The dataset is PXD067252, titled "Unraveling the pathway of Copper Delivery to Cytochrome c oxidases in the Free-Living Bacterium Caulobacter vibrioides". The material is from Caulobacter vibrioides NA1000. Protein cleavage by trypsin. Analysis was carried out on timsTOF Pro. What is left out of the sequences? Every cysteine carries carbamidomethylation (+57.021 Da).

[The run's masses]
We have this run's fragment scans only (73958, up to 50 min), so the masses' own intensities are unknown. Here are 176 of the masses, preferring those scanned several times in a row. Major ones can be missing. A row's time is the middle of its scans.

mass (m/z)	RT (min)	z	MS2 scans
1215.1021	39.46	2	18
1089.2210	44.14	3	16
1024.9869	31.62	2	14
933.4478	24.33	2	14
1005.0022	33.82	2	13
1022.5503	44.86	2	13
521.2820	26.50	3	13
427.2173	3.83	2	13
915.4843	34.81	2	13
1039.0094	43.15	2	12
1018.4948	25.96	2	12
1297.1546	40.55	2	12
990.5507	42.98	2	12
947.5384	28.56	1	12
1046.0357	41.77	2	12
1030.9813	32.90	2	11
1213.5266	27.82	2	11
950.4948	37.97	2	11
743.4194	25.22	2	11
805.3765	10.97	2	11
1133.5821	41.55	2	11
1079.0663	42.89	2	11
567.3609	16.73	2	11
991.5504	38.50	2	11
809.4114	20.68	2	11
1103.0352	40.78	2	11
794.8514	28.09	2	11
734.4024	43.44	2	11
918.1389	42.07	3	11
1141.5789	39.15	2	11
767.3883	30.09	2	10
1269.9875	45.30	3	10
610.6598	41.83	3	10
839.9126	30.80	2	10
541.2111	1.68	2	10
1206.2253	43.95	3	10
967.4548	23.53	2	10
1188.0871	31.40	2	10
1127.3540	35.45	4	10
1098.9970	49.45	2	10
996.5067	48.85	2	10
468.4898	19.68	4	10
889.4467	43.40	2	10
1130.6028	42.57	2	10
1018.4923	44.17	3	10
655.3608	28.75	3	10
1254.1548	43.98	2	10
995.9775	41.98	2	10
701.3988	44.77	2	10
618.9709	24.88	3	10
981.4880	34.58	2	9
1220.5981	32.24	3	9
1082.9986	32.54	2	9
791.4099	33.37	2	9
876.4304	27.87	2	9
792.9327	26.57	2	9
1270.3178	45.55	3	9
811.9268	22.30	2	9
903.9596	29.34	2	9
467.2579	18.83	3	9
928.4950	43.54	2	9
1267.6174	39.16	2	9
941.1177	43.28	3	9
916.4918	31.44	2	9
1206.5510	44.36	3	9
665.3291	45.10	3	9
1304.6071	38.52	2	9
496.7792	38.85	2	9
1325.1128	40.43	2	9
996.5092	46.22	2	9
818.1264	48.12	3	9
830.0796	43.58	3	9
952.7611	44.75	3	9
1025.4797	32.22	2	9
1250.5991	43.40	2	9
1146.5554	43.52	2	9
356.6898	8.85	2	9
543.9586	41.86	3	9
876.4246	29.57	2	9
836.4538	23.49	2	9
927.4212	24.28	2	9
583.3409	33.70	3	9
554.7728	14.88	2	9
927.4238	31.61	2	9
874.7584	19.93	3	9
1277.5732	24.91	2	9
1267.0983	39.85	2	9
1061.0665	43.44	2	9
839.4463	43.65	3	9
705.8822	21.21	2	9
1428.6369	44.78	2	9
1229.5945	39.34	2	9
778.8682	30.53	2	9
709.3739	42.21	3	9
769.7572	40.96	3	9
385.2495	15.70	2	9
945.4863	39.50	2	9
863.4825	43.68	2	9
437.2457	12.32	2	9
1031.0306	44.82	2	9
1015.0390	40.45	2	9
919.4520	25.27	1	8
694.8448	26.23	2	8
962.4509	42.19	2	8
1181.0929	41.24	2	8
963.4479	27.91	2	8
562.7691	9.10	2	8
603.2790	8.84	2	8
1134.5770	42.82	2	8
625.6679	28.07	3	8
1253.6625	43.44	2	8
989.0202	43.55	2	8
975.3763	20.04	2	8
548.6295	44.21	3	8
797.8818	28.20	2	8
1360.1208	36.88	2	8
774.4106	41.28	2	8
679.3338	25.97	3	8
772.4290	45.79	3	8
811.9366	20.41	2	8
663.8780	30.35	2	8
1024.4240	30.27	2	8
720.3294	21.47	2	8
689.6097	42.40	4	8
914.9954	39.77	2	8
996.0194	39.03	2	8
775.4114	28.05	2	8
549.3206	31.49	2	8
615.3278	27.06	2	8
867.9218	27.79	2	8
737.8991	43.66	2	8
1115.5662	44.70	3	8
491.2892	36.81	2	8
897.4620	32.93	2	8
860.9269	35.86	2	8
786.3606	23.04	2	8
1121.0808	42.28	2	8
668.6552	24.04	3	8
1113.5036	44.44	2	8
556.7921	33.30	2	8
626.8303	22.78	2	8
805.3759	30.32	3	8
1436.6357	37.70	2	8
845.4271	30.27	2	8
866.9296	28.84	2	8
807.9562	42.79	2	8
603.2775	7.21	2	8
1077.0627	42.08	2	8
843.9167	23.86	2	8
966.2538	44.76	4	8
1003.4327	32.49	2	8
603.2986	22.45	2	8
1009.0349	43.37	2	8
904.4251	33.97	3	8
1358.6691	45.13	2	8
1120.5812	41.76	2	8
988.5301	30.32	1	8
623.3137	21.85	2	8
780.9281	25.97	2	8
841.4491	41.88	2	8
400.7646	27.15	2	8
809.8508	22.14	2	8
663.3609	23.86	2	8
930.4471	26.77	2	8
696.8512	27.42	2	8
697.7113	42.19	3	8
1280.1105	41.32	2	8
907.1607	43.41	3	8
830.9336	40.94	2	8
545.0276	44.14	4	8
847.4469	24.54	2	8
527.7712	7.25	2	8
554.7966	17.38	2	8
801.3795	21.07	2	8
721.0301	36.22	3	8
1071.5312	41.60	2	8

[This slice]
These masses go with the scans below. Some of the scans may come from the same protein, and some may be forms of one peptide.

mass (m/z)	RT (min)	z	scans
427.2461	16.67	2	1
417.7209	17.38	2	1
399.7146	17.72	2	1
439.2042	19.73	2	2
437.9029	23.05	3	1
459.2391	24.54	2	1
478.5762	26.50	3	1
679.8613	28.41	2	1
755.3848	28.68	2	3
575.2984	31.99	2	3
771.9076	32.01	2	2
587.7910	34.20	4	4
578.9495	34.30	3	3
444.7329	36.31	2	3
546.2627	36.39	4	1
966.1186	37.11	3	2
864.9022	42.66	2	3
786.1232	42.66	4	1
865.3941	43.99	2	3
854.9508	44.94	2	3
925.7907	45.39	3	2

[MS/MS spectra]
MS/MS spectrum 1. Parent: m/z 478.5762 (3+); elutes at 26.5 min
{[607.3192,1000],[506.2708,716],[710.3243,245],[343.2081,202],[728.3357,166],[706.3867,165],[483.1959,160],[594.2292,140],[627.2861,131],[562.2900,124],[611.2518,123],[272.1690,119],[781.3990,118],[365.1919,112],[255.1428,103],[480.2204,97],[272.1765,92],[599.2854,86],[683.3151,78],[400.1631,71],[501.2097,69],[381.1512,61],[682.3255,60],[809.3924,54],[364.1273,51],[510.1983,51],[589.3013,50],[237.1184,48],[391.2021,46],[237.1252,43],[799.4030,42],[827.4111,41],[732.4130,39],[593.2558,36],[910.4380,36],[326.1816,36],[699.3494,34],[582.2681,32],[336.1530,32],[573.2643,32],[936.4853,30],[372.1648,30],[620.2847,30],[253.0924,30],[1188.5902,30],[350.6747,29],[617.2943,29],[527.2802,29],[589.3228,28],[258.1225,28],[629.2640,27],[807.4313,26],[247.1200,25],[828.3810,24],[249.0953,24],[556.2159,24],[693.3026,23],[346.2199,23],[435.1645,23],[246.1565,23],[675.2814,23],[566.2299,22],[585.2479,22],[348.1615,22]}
Ranking:
* VQHDFTVTYAPR (confident, 99%)
Identified fragments: y5 607.32 | y4 506.27 | b6-H2O 710.32 | y3 343.21 | b6 728.34 | y6 706.39 | b5 627.29 | y2 272.17 | b3 365.19 | y2-NH3 255.14 | b4 480.22 | HDF internal 400.16 | HDFT internal 501.21 | QHD internal 381.15 | b7-H2O 809.39 | a7 799.40 | b7 827.41 | b8-H2O 910.44 | y3-NH3 326.18 | TYA internal 336.15 | b10-NH3++ 573.26 | y8-H2O 936.49 | HD internal 253.09 | y7 807.43 | b3-NH3 348.16

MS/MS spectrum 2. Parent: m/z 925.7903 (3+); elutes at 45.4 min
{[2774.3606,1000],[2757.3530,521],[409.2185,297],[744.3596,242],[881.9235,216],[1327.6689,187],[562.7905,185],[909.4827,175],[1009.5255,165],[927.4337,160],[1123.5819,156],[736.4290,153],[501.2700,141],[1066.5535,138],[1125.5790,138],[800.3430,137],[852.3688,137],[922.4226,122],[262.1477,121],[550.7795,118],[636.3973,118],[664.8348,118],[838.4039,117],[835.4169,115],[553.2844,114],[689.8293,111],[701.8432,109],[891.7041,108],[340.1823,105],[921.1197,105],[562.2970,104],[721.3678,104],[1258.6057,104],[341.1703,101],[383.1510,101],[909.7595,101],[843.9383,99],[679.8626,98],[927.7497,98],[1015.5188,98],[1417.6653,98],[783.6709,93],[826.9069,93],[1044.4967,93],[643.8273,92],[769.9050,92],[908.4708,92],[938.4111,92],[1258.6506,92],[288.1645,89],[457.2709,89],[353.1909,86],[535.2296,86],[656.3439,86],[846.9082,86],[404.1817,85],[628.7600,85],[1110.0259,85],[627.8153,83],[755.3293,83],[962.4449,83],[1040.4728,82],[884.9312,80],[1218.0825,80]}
Ranking:
* VDKPLETVMSNSFGFGGTN(+0.98)GTLIFSR (probable, 85%)
Identified fragments: y3 409.22 | b14-H2O++ 744.36 | y17++ 881.92 | y13 1327.67 | y9 1009.53 | y11 1123.58 | y6 736.43 | y10 1066.55 | y2 262.15 | b10++ 550.78 | y16++ 838.40 | y11-H2O++ 553.28 | y11++ 562.30 | b15++ 826.91 | y8 908.47 | b16-NH3++ 846.91

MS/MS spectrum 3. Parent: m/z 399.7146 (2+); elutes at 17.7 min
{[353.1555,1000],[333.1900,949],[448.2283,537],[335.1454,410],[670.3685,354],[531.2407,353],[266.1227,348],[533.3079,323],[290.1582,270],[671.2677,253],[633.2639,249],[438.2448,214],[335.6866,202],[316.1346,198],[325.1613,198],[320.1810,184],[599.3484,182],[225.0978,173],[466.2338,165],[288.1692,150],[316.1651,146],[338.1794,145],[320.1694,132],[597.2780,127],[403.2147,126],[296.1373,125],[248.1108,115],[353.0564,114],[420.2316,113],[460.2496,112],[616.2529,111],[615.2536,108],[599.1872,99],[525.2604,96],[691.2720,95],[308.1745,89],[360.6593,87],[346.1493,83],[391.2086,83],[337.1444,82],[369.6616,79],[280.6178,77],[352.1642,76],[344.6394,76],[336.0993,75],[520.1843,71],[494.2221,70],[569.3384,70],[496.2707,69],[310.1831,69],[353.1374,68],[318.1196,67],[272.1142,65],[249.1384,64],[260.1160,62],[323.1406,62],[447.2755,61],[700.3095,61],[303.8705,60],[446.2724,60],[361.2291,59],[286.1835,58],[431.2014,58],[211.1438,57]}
Ranking:
* GAHSIWK (probable, 95%)
Identified fragments: b4 353.16 | y2 333.19 | b5-H2O 448.23 | b4-H2O 335.15 | y5 670.37 | b3 266.12 | y4 533.31 | a5 438.24 | y5++ 335.69 | a4 325.16 | HS internal 225.10 | b5 466.23 | y2-NH3 316.17 | HSI internal 338.18 | HSI-H2O internal 320.17 | b3-H2O 248.11 | prec-NH3++ 391.21 | y3 446.27

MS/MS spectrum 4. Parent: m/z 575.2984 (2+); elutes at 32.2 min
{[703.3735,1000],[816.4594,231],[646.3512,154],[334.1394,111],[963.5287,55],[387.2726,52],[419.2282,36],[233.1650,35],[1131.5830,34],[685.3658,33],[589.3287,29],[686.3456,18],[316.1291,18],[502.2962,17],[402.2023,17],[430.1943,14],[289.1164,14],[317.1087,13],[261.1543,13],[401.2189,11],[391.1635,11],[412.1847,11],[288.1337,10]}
Ranking:
* GEFIGGSDIVR (confident, 99%)
Identified fragments: y7 703.37 | y8 816.46 | y6 646.35 | b3 334.14 | y9 963.53 | y3 387.27 | y7-H2O 685.37 | y5 589.33 | y7-NH3 686.35 | b3-H2O 316.13 | y4 502.30 | GGSD internal 317.11

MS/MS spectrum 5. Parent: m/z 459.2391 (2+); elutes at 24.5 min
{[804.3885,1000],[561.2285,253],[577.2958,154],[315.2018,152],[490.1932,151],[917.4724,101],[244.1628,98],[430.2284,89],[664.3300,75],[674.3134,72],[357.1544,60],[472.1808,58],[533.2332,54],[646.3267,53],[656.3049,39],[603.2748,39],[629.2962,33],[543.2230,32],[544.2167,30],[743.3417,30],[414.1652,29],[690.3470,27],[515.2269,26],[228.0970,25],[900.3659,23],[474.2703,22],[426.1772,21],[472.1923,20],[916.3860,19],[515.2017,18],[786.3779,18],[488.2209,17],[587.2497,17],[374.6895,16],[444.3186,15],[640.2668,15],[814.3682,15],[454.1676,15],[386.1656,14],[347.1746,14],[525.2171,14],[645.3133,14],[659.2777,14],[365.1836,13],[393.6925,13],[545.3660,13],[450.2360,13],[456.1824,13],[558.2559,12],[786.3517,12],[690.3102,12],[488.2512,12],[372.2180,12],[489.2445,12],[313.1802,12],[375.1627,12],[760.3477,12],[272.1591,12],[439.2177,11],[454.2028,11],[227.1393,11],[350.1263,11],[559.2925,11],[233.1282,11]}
Ranking:
* LGTS(-18.01)FDAPK (possible, 50%)
* LGT(-18.01)SFDAPK (possible, 40%)
Too few site-determining ions to place the modification firmly.
Identified fragments (first sequence): y8 804.39 | y5 577.30 | y3 315.20 | prec 917.47 | y2 244.16 | y4 430.23 | b7 674.31 | b7-H2O 656.30 | b6 603.27 | y6-NH3 629.30 | GTS(-18.01) internal 228.10 | y8-H2O 786.38 | y7-H2O++ 365.18 | y8-H2O++ 393.69 | prec-H2O++ 450.24 | b5 488.25 | GTS(-18.01)F internal 375.16 | b3 272.16 | y2-NH3 227.14 | y5-H2O 559.29

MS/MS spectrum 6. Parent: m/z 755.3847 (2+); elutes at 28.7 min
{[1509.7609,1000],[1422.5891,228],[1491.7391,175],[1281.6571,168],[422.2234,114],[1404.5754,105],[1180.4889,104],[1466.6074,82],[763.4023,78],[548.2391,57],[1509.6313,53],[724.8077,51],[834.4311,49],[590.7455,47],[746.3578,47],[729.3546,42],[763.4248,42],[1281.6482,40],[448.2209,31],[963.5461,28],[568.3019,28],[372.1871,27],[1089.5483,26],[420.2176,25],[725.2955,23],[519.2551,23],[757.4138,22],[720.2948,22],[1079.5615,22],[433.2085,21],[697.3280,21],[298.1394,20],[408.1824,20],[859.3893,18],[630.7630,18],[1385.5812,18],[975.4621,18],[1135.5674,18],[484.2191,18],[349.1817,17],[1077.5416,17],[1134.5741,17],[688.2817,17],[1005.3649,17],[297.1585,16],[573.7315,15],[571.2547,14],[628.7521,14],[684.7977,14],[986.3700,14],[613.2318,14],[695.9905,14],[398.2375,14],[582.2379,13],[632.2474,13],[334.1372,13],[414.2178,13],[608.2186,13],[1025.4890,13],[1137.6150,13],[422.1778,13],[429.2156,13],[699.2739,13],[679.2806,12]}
Ranking:
* EVFGDKAPMISSTK (probable, 90%)
Identified fragments: prec 1509.76 | y4 422.22 | y7 763.40 | b5 548.24 | y8 834.43 | b7-H2O 729.35 | y12 1281.65 | b4 433.21 | b9 975.46 | y11 isotope 1135.57 | y10 1077.54 | y11 1134.57

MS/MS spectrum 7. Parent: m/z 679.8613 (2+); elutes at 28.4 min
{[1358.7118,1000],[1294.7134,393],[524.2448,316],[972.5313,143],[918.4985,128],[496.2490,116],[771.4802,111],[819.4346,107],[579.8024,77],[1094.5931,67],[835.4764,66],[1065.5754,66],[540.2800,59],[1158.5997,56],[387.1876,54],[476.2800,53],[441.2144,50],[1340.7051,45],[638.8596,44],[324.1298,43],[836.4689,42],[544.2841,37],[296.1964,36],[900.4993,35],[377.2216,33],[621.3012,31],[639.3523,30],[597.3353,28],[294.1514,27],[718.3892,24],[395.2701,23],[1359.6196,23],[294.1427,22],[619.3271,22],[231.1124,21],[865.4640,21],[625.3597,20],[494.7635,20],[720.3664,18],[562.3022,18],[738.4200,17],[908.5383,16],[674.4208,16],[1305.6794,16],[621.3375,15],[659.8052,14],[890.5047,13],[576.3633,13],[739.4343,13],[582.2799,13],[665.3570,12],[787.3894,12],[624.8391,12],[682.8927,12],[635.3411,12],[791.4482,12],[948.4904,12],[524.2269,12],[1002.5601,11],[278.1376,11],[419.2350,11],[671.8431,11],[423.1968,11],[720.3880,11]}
Ranking:
* TVADHPVVVFM(+15.99)K (confident, 99%)
Identified fragments: prec 1358.71 | b5 524.24 | y8 972.53 | b9 918.50 | a5 496.25 | y7-CH4SO 771.48 | b8 819.43 | y10++ 579.80 | y10-CH4SO 1094.59 | y7 835.48 | b10 1065.58 | y4 540.28 | y10 1158.60 | b4 387.19 | y3 441.21 | ADH internal 324.13 | y9++ 544.28 | PVV internal 296.20 | b9-H2O 900.50 | b6 621.30 | y5 639.35 | y2 294.15 | b7 720.37 | y6 738.42 | y8-CH4SO 908.54 | y6-CH4SO 674.42 | a9 890.50 | VADH internal 423.20

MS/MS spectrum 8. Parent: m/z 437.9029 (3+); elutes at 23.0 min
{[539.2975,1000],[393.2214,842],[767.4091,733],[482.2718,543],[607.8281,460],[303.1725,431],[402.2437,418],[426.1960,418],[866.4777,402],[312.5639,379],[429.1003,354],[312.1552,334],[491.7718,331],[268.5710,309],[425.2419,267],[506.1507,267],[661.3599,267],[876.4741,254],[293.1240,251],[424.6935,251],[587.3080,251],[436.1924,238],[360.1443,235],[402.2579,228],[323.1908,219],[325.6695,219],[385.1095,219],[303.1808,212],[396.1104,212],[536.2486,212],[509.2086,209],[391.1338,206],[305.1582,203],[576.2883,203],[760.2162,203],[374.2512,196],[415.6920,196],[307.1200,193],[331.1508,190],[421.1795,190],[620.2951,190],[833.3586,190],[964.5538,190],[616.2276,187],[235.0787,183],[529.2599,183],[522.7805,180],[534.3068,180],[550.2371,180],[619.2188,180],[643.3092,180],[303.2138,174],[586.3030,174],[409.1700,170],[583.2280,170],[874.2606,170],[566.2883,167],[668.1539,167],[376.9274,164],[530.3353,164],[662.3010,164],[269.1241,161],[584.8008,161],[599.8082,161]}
Ranking:
* HPNPVDLHVGAR (confident, 99%)
Identified fragments: y5 539.30 | y7 767.41 | y9++ 482.27 | y4 402.24 | NPVD internal 426.20 | y8 866.48 | PVD internal 312.16 | PVDLHV internal 661.36 | y3 303.18 | b3-H2O 331.15

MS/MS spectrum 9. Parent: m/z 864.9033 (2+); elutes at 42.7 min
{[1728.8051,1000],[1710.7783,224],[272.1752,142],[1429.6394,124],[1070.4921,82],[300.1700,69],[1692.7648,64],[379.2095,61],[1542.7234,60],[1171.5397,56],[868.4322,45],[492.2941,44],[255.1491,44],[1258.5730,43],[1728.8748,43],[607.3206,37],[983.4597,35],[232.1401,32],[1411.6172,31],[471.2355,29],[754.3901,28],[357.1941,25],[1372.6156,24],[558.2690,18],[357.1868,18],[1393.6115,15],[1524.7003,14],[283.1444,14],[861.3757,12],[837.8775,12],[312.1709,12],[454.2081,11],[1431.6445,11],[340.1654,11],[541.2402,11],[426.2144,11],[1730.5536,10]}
Ranking:
* WLGNSTSDNFDLFGR (confident, 99%)
Identified fragments: prec 1728.81 | a2 272.18 | y13 1429.64 | y9 1070.49 | b2 300.17 | y3 379.21 | y14 1542.72 | y10 1171.54 | y7 868.43 | y4 492.29 | y11 1258.57 | y5 607.32 | y8 983.46 | y2 232.14 | y13-H2O 1411.62 | b4 471.24 | y6 754.39 | b3 357.19 | y12 1372.62 | b5 558.27 | y14-H2O 1524.70 | b8 861.38 | b4-NH3 454.21 | b5-NH3 541.24

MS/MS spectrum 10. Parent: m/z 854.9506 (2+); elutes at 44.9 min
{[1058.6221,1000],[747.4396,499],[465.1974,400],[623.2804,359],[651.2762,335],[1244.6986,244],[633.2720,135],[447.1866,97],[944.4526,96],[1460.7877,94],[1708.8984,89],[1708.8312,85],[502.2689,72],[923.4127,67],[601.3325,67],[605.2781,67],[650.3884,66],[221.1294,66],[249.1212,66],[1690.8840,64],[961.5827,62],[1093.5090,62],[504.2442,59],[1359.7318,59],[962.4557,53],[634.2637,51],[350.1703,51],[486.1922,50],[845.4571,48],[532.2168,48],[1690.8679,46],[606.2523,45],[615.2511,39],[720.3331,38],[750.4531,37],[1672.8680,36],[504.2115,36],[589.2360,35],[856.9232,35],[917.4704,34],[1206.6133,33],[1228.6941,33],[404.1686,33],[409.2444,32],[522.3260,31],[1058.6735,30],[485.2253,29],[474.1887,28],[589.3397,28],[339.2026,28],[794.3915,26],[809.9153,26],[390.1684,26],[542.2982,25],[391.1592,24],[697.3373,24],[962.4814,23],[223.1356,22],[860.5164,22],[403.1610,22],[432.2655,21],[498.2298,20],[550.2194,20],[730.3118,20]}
Ranking:
* TFTDWPTIPQLYVK (confident, 99%)
Identified fragments: y9 1058.62 | y6 747.44 | b4 465.20 | a5 623.28 | b5 651.28 | y10 1244.70 | b5-H2O 633.27 | b4-H2O 447.19 | b8-H2O 944.45 | y12 1460.79 | prec 1708.90 | PQLY internal 502.27 | PQLYV internal 601.33 | y5 650.39 | a2 221.13 | b2 249.12 | y8 961.58 | y11 1359.73 | b8 962.46 | b3 350.17 | y3 409.24 | y4 522.33 | IPQ internal 339.20 | y7 860.52 | TDW internal 403.16 | b6-H2O 730.31

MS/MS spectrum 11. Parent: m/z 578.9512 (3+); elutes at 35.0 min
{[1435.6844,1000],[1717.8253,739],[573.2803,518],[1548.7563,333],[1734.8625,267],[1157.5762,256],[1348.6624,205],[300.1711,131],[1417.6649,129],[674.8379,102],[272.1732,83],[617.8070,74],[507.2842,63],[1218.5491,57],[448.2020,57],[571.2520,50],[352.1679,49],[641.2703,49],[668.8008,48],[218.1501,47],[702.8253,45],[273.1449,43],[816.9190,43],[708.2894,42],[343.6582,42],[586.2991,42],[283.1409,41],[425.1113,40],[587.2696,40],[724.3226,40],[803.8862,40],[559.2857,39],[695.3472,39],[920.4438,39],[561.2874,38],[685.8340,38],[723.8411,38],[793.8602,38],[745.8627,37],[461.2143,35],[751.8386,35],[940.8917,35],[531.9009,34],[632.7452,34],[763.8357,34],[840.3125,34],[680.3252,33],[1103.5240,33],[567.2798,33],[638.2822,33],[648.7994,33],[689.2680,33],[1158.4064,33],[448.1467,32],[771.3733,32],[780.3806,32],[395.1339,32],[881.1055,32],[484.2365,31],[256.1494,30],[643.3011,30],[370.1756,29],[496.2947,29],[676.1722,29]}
Ranking:
* WLSNGTRPFDIDDAK (confident, 99%)
Identified fragments: y13 1435.68 | prec-NH3+++ 573.28 | y14 1548.76 | y12 1348.66 | b2 300.17 | y13-H2O 1417.66 | y12++ 674.84 | a2 272.17 | y11++ 617.81 | y4 448.20 | y2 218.15 | y8 920.44 | y5 561.29

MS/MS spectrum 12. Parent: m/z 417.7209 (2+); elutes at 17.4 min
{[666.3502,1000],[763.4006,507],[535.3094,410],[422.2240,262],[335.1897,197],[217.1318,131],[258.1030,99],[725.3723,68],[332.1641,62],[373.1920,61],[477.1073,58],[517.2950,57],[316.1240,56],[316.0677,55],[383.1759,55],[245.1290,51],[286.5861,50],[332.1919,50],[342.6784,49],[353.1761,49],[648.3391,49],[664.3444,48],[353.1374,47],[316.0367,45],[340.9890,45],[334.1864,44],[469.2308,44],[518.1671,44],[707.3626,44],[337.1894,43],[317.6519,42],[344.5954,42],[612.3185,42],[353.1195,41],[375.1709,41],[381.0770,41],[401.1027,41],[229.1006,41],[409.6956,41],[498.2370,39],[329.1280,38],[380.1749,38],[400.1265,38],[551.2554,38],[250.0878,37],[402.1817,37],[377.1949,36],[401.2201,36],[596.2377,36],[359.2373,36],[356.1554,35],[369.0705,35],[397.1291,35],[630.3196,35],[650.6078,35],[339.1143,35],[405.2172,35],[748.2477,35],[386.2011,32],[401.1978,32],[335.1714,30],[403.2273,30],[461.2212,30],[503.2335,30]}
Ranking:
* APMISSTK (confident, 99%)
Identified fragments: y6 666.35 | y7 763.40 | y5 535.31 | y4 422.22 | y3 335.19 | MIS internal 332.16 | y7-H2O++ 373.19 | y5-H2O 517.30 | y6-H2O 648.34 | PM internal 229.10

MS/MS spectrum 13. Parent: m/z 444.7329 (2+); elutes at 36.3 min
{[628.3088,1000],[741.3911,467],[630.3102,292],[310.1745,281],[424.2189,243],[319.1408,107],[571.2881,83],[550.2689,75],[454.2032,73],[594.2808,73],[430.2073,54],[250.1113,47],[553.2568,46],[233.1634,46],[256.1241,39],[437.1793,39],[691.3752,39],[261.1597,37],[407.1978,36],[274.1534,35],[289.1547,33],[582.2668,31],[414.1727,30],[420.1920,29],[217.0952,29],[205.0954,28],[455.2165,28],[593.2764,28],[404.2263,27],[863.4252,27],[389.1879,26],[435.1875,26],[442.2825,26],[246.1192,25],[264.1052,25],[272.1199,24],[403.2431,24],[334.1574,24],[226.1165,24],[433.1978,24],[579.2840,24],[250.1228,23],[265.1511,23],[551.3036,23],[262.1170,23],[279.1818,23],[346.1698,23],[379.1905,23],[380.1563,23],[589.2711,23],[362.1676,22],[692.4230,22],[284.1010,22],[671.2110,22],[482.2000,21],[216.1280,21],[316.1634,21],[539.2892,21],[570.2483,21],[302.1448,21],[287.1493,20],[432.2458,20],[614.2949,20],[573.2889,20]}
Ranking:
* FLGFNYK (confident, 99%)
Identified fragments: y5 628.31 | y6 741.39 | y2 310.17 | y3 424.22 | GFN internal 319.14 | y4 571.29 | a2 233.16 | b2 261.16 | GF internal 205.10 | FN internal 262.12 | GFNY internal 482.20

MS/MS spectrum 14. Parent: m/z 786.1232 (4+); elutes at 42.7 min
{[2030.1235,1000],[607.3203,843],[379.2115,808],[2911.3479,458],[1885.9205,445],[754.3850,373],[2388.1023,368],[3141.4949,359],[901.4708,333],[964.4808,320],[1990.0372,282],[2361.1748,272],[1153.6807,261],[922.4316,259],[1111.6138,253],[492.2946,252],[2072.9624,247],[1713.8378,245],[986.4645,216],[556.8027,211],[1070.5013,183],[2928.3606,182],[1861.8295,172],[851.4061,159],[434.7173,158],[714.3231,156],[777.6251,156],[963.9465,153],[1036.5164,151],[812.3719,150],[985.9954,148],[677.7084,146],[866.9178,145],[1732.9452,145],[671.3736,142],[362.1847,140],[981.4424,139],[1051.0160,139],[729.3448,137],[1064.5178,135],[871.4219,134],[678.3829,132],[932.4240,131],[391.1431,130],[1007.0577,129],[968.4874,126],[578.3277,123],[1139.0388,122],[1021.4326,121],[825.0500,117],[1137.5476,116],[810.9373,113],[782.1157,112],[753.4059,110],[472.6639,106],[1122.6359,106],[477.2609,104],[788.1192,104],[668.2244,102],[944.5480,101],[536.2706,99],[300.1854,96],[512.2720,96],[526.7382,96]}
Relative to scan 9, the neutral mass is about 1412.67 Da heavier. Recurring here: that scan's y3, y4, y5, y6 and y9.
Ranking:
* GGVVNAFDREPDRWLGNSTSDNFDLFGR (probable, 90%)
Identified fragments: y5 607.32 | y3 379.21 | y25-NH3 2911.35 | y6 754.39 | b22 2388.10 | prec 3141.49 | y4 492.29 | y9 1070.50 | y25 2928.36 | y7-NH3 851.41 | y7++ 434.72 | b19++ 1036.52 | b18++ 986.00 | y3-NH3 362.18 | b21++ 1137.55 | y9-H2O++ 526.74

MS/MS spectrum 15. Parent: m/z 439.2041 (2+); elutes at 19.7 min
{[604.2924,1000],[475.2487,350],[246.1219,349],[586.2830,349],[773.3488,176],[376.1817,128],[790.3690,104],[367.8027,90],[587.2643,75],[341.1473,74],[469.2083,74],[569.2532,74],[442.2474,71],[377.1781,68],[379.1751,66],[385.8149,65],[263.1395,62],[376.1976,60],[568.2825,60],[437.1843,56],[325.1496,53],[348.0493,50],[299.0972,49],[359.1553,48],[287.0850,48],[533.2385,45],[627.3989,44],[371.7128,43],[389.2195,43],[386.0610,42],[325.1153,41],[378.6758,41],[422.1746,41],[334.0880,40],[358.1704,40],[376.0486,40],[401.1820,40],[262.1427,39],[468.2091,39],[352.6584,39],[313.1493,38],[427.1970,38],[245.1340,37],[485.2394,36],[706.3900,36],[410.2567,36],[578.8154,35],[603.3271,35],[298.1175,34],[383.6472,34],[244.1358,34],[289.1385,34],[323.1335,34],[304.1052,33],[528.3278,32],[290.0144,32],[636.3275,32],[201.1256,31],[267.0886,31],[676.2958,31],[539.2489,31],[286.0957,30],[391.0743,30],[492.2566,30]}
Ranking:
* SWEVNDK (confident, 99%)
Identified fragments: y5 604.29 | y4 475.25 | a2 246.12 | y5-H2O 586.28 | y6-NH3 773.35 | y3 376.18 | y6 790.37 | y5-NH3 587.26 | y3-NH3 359.16 | y3-H2O 358.17 | y2 262.14

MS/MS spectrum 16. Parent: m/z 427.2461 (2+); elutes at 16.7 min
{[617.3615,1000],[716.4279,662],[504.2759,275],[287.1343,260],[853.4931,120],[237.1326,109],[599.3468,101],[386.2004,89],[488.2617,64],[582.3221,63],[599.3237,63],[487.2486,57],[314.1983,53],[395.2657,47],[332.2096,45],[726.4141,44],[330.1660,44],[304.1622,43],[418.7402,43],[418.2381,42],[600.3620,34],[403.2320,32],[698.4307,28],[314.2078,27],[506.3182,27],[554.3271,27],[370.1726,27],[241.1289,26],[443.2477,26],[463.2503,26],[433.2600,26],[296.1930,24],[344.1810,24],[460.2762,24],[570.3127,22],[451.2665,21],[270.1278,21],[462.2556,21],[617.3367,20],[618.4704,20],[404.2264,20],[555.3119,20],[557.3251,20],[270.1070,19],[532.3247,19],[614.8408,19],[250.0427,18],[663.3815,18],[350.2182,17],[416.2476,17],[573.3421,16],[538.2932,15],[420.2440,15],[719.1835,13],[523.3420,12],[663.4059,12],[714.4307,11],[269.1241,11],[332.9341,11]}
Ranking:
* HVLTVER (confident, 99%)
Identified fragments: y5 617.36 | y6 716.43 | y4 504.28 | y2-NH3 287.13 | prec 853.49 | b2 237.13 | y5-H2O 599.35 | y3-NH3 386.20 | y4-NH3 487.25 | b3-H2O 332.21 | TVE internal 330.17 | y2 304.16 | prec-NH3++ 418.74 | prec-H2O++ 418.24 | y3 403.23 | VLT internal 314.21 | LTVE internal 443.25 | b4-H2O 433.26 | b4 451.27 | b5-H2O 532.32 | b3 350.22

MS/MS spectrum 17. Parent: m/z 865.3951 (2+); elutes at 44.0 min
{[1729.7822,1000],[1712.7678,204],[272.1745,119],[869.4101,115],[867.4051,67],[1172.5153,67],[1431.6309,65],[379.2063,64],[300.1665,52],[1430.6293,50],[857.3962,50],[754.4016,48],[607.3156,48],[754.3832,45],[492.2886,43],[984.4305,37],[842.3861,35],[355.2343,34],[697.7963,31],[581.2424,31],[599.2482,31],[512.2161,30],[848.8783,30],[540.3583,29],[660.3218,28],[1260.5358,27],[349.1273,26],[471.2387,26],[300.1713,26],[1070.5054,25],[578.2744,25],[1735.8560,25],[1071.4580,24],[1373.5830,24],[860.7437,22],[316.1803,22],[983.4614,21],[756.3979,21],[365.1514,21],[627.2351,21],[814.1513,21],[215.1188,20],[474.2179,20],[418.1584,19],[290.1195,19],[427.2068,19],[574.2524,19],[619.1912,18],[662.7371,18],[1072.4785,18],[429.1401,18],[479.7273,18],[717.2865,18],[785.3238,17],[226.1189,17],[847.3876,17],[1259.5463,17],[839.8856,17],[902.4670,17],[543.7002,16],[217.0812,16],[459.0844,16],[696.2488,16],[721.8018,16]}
Against scan 9, the neutral mass is about 0.98 Da heavier. Shared peaks include scan 9's b2, b4, y3, y4, y5 and y6. Shifted by that mass: scan 9's y7 to 869.41, y8 to 984.43, y9 to 1071.46, y10 to 1172.52, y11 to 1259.55.
Ranking:
* WLGNSTSDN(+0.98)FDLFGR (confident, 99%)
Identified fragments: a2 272.17 | y7 869.41 | y10 1172.52 | y3 379.21 | y5 607.32 | y6 754.38 | y4 492.29 | y8 984.43 | b4 471.24 | b2 300.17 | y9 1071.46 | y12 1373.58 | y11 1259.55

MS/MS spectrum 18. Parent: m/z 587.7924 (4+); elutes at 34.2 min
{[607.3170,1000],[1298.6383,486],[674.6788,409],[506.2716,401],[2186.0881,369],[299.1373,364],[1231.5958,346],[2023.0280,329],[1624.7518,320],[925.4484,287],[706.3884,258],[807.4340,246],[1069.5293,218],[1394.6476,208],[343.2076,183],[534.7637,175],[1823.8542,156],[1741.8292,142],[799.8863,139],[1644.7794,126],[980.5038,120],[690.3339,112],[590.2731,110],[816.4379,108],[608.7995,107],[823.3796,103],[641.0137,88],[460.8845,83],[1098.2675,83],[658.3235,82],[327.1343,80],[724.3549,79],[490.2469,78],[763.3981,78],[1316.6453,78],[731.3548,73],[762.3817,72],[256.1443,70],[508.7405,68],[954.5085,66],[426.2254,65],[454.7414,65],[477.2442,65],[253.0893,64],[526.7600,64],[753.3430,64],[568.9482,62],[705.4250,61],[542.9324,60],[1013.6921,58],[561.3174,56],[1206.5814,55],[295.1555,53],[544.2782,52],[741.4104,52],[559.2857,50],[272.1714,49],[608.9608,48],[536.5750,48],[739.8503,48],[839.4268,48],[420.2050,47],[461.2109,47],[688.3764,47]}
Against scan 1, the neutral mass is about 914.43 Da heavier. The peaks in common include scan 1's y2, y3, y4, y5, y6 and y7. Shifted by that mass: scan 1's b4 to 1394.65 (b11 here), b7 to 1741.83 (b14 here).
Ranking:
* YYSTRPFVQHDFTVTYAPR (confident, 99%)
Identified fragments: y5 607.32 | y17+++ 674.68 | y4 506.27 | a2 299.14 | b13-H2O 1624.75 | y6 706.39 | y7 807.43 | y9 1069.53 | b11 1394.65 | y3 343.21 | b14 1741.83 | b2 327.13 | y11-H2O 1316.65 | y8 954.51 | y9-NH3++ 526.76 | y10 1206.58 | y5-H2O++ 295.16 | y2 272.17 | y14++ 839.43 | y6-H2O 688.38

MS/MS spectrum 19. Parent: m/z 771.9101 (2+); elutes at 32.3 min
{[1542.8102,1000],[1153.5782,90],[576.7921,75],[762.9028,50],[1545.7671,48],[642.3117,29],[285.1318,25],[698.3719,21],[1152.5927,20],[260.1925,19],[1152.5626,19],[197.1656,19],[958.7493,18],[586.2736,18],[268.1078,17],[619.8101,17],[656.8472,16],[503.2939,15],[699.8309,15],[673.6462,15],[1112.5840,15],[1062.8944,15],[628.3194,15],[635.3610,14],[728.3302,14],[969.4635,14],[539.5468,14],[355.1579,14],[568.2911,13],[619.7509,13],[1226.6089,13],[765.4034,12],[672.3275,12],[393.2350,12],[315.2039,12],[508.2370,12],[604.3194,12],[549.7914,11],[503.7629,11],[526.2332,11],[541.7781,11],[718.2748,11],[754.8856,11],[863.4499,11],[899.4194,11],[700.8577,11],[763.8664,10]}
Ranking:
* FHTERPEALAMLK (probable, 90%)
Identified fragments: prec 1542.81 | b10++ 576.79 | prec-H2O++ 762.90 | b11++ 642.31 | b2 285.13 | y12++ 698.37 | b10 1152.59 | y2 260.19 | b10-NH3++ 568.29

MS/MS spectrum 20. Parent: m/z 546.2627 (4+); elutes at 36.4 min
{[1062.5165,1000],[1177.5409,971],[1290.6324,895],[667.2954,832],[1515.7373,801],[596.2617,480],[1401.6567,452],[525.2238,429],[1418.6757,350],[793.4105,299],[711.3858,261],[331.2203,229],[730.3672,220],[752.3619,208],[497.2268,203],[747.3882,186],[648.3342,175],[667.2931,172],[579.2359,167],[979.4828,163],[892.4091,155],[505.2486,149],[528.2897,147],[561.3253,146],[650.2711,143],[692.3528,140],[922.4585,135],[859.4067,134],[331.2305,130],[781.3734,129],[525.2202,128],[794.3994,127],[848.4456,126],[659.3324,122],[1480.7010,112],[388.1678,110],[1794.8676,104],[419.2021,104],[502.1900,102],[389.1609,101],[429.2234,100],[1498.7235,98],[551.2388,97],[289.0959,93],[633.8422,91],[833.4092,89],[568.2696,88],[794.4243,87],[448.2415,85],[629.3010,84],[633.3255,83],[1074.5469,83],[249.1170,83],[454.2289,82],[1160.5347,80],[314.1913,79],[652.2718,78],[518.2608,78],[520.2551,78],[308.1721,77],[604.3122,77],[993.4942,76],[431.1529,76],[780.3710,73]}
Ranking:
* CQVHAAPQIDWEAMVDRR (confident, 99%)
Identified fragments: y8 1062.52 | y9 1177.54 | y10 1290.63 | b6 667.30 | y12 1515.74 | b5 596.26 | y11-NH3 1401.66 | b4 525.22 | y11 1418.68 | y2 331.22 | y6-NH3 730.37 | a4 497.23 | y6 747.39 | b5-NH3 579.24 | b8 892.41 | y4-NH3 528.29 | b6-NH3 650.27 | y7-NH3 859.41 | y5-NH3 659.33 | b3 388.17 | y15 1794.87 | DWEA internal 502.19 | y3-NH3 429.22 | y12-NH3 1498.72 | b2 289.10 | a5 568.27 | PQID internal 454.23 | y2-NH3 314.19 | VHA internal 308.17 | DWE internal 431.15

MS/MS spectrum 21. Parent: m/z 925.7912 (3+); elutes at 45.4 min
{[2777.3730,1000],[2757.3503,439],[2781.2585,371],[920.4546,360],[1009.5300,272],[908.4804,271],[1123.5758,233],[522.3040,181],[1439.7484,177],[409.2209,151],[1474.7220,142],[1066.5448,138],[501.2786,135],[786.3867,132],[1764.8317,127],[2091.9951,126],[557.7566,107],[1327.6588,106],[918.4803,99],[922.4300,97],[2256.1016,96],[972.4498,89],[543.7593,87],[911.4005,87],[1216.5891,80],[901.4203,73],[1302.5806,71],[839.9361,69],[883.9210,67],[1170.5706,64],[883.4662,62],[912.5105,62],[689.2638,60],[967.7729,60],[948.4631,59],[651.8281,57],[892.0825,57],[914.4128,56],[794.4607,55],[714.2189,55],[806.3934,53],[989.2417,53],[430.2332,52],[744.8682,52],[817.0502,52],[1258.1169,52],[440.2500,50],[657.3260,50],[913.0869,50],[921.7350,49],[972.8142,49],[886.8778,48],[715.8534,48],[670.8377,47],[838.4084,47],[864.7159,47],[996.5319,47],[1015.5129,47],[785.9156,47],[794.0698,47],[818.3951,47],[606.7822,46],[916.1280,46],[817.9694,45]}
The same precursor as scan 2 and at about the same time. The peaks in common include scan 2's y3, y8, y9, y10, y11, y13 and y16++.
Ranking:
* VDKPLETVMSNSFGFGGTN(+0.98)GTLIFSR (probable, 85%)
Identified fragments: y9 1009.53 | y8 908.48 | y11 1123.58 | y4 522.30 | y3 409.22 | y14 1474.72 | y10 1066.54 | y13 1327.66 | b17++ 883.92 | b4 440.25 | b13-H2O++ 715.85 | y16++ 838.41 | b15-NH3++ 818.40

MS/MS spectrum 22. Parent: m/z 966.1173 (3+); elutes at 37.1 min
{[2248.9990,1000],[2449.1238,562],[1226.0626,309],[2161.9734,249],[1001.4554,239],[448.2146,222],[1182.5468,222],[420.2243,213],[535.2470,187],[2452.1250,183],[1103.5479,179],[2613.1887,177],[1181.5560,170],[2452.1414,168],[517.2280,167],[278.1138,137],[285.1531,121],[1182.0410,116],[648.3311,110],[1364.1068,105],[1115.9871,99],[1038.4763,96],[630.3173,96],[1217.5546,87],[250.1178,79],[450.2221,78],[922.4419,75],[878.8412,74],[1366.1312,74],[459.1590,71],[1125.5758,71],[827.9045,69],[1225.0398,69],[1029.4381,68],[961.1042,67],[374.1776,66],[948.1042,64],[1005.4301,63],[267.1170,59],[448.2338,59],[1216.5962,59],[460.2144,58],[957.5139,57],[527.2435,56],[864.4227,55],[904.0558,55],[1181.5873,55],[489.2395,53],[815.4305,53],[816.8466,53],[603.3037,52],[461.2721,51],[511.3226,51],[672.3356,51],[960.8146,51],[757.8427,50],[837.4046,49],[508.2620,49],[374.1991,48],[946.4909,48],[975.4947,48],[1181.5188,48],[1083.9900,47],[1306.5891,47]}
Ranking:
* GINYSISSACATSAHCIGAAAEQIQMGK (probable, 90%)
Identified fragments: y22 2249.00 | y24 2449.12 | y21 2161.97 | b4 448.21 | a4 420.22 | b5 535.25 | y11 1103.55 | y23++ 1181.56 | NY internal 278.11 | b3 285.15 | b6 648.33 | y22-H2O++ 1115.99 | b6-H2O 630.32 | b24++ 1217.55 | NY-CO internal 250.12 | y18++ 922.44 | y9 975.49 | y25++ 1306.59

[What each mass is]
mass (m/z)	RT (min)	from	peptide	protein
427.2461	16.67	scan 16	HVLTVER	kynA
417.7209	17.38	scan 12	APMISSTK	3-oxoacyl-[acyl-carrier-protein] synthase 1 (A0A0H3CCM3)
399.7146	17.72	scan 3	GAHSIWK	Molybdopterin-guanine dinucleotide biosynthesis protein A (A0A0H3C9I1)
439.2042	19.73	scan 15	SWEVNDK	chvT
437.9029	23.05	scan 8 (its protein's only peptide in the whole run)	HPNPVDLHVGAR	hipB (rests on one peptide)
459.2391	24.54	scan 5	LGTS(-18.01)FDAPK (site uncertain)	Molybdopterin-guanine dinucleotide biosynthesis protein A (A0A0H3C9I1)
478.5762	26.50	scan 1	VQHDFTVTYAPR	chvT
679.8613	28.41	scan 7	TVADHPVVVFM(+15.99)K	Glutaredoxin (A0A0H3CA63)
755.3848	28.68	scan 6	EVFGDKAPMISSTK	3-oxoacyl-[acyl-carrier-protein] synthase 1 (A0A0H3CCM3)
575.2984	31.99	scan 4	GEFIGGSDIVR	Glutaredoxin (A0A0H3CA63)
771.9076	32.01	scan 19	FHTERPEALAMLK	kynA
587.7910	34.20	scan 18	YYSTRPFVQHDFTVTYAPR	chvT
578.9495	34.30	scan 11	WLSNGTRPFDIDDAK	chvT
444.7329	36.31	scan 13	FLGFNYK	chvT
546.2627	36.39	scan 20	CQVHAAPQIDWEAMVDRR	3-oxoacyl-[acyl-carrier-protein] synthase 1 (A0A0H3CCM3)
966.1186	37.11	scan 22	GINYSISSACATSAHCIGAAAEQIQMGK	3-oxoacyl-[acyl-carrier-protein] synthase 1 (A0A0H3CCM3)
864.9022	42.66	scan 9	WLGNSTSDNFDLFGR	chvT
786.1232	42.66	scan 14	GGVVNAFDREPDRWLGNSTSDNFDLFGR	chvT
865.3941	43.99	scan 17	WLGNSTSDN(+0.98)FDLFGR	chvT
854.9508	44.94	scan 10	TFTDWPTIPQLYVK	Glutaredoxin (A0A0H3CA63)
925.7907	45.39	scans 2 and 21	VDKPLETVMSNSFGFGGTN(+0.98)GTLIFSR	3-oxoacyl-[acyl-carrier-protein] synthase 1 (A0A0H3CCM3)

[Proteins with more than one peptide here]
- Scans 1, 9, 11, 13, 14, 15, 17 and 18: 7 peptides of TonB-dependent outer membrane receptor ChvT (chvT, A0A0H3CCA6). These scans cover residues 987-993, 1007-1021, 1031-1049, 1056-1083 and 1086-1092 of its 1093 residues.
- Scans 2, 6, 12, 20, 21 and 22: 5 peptides of 3-oxoacyl-[acyl-carrier-protein] synthase 1 (CCNA_03835, A0A0H3CCM3). These scans cover residues 46-63, 152-179, 314-327 and 377-402 of its 403 residues.
- Scans 3 and 5: 2 peptides of Molybdopterin-guanine dinucleotide biosynthesis protein A (CCNA_02098, A0A0H3C9I1). These scans cover residues 172-178 and 270-278 of its 298 residues.
- Scans 4, 7 and 10: 3 peptides of Glutaredoxin (CCNA_02591, A0A0H3CA63). These scans cover residues 16-27 and 69-93 of its 113 residues.
- Scans 16 and 19: 2 peptides of Tryptophan 2,3-dioxygenase (kynA, Q9A4E8). These scans cover residues 129-141 and 221-227 of its 263 residues.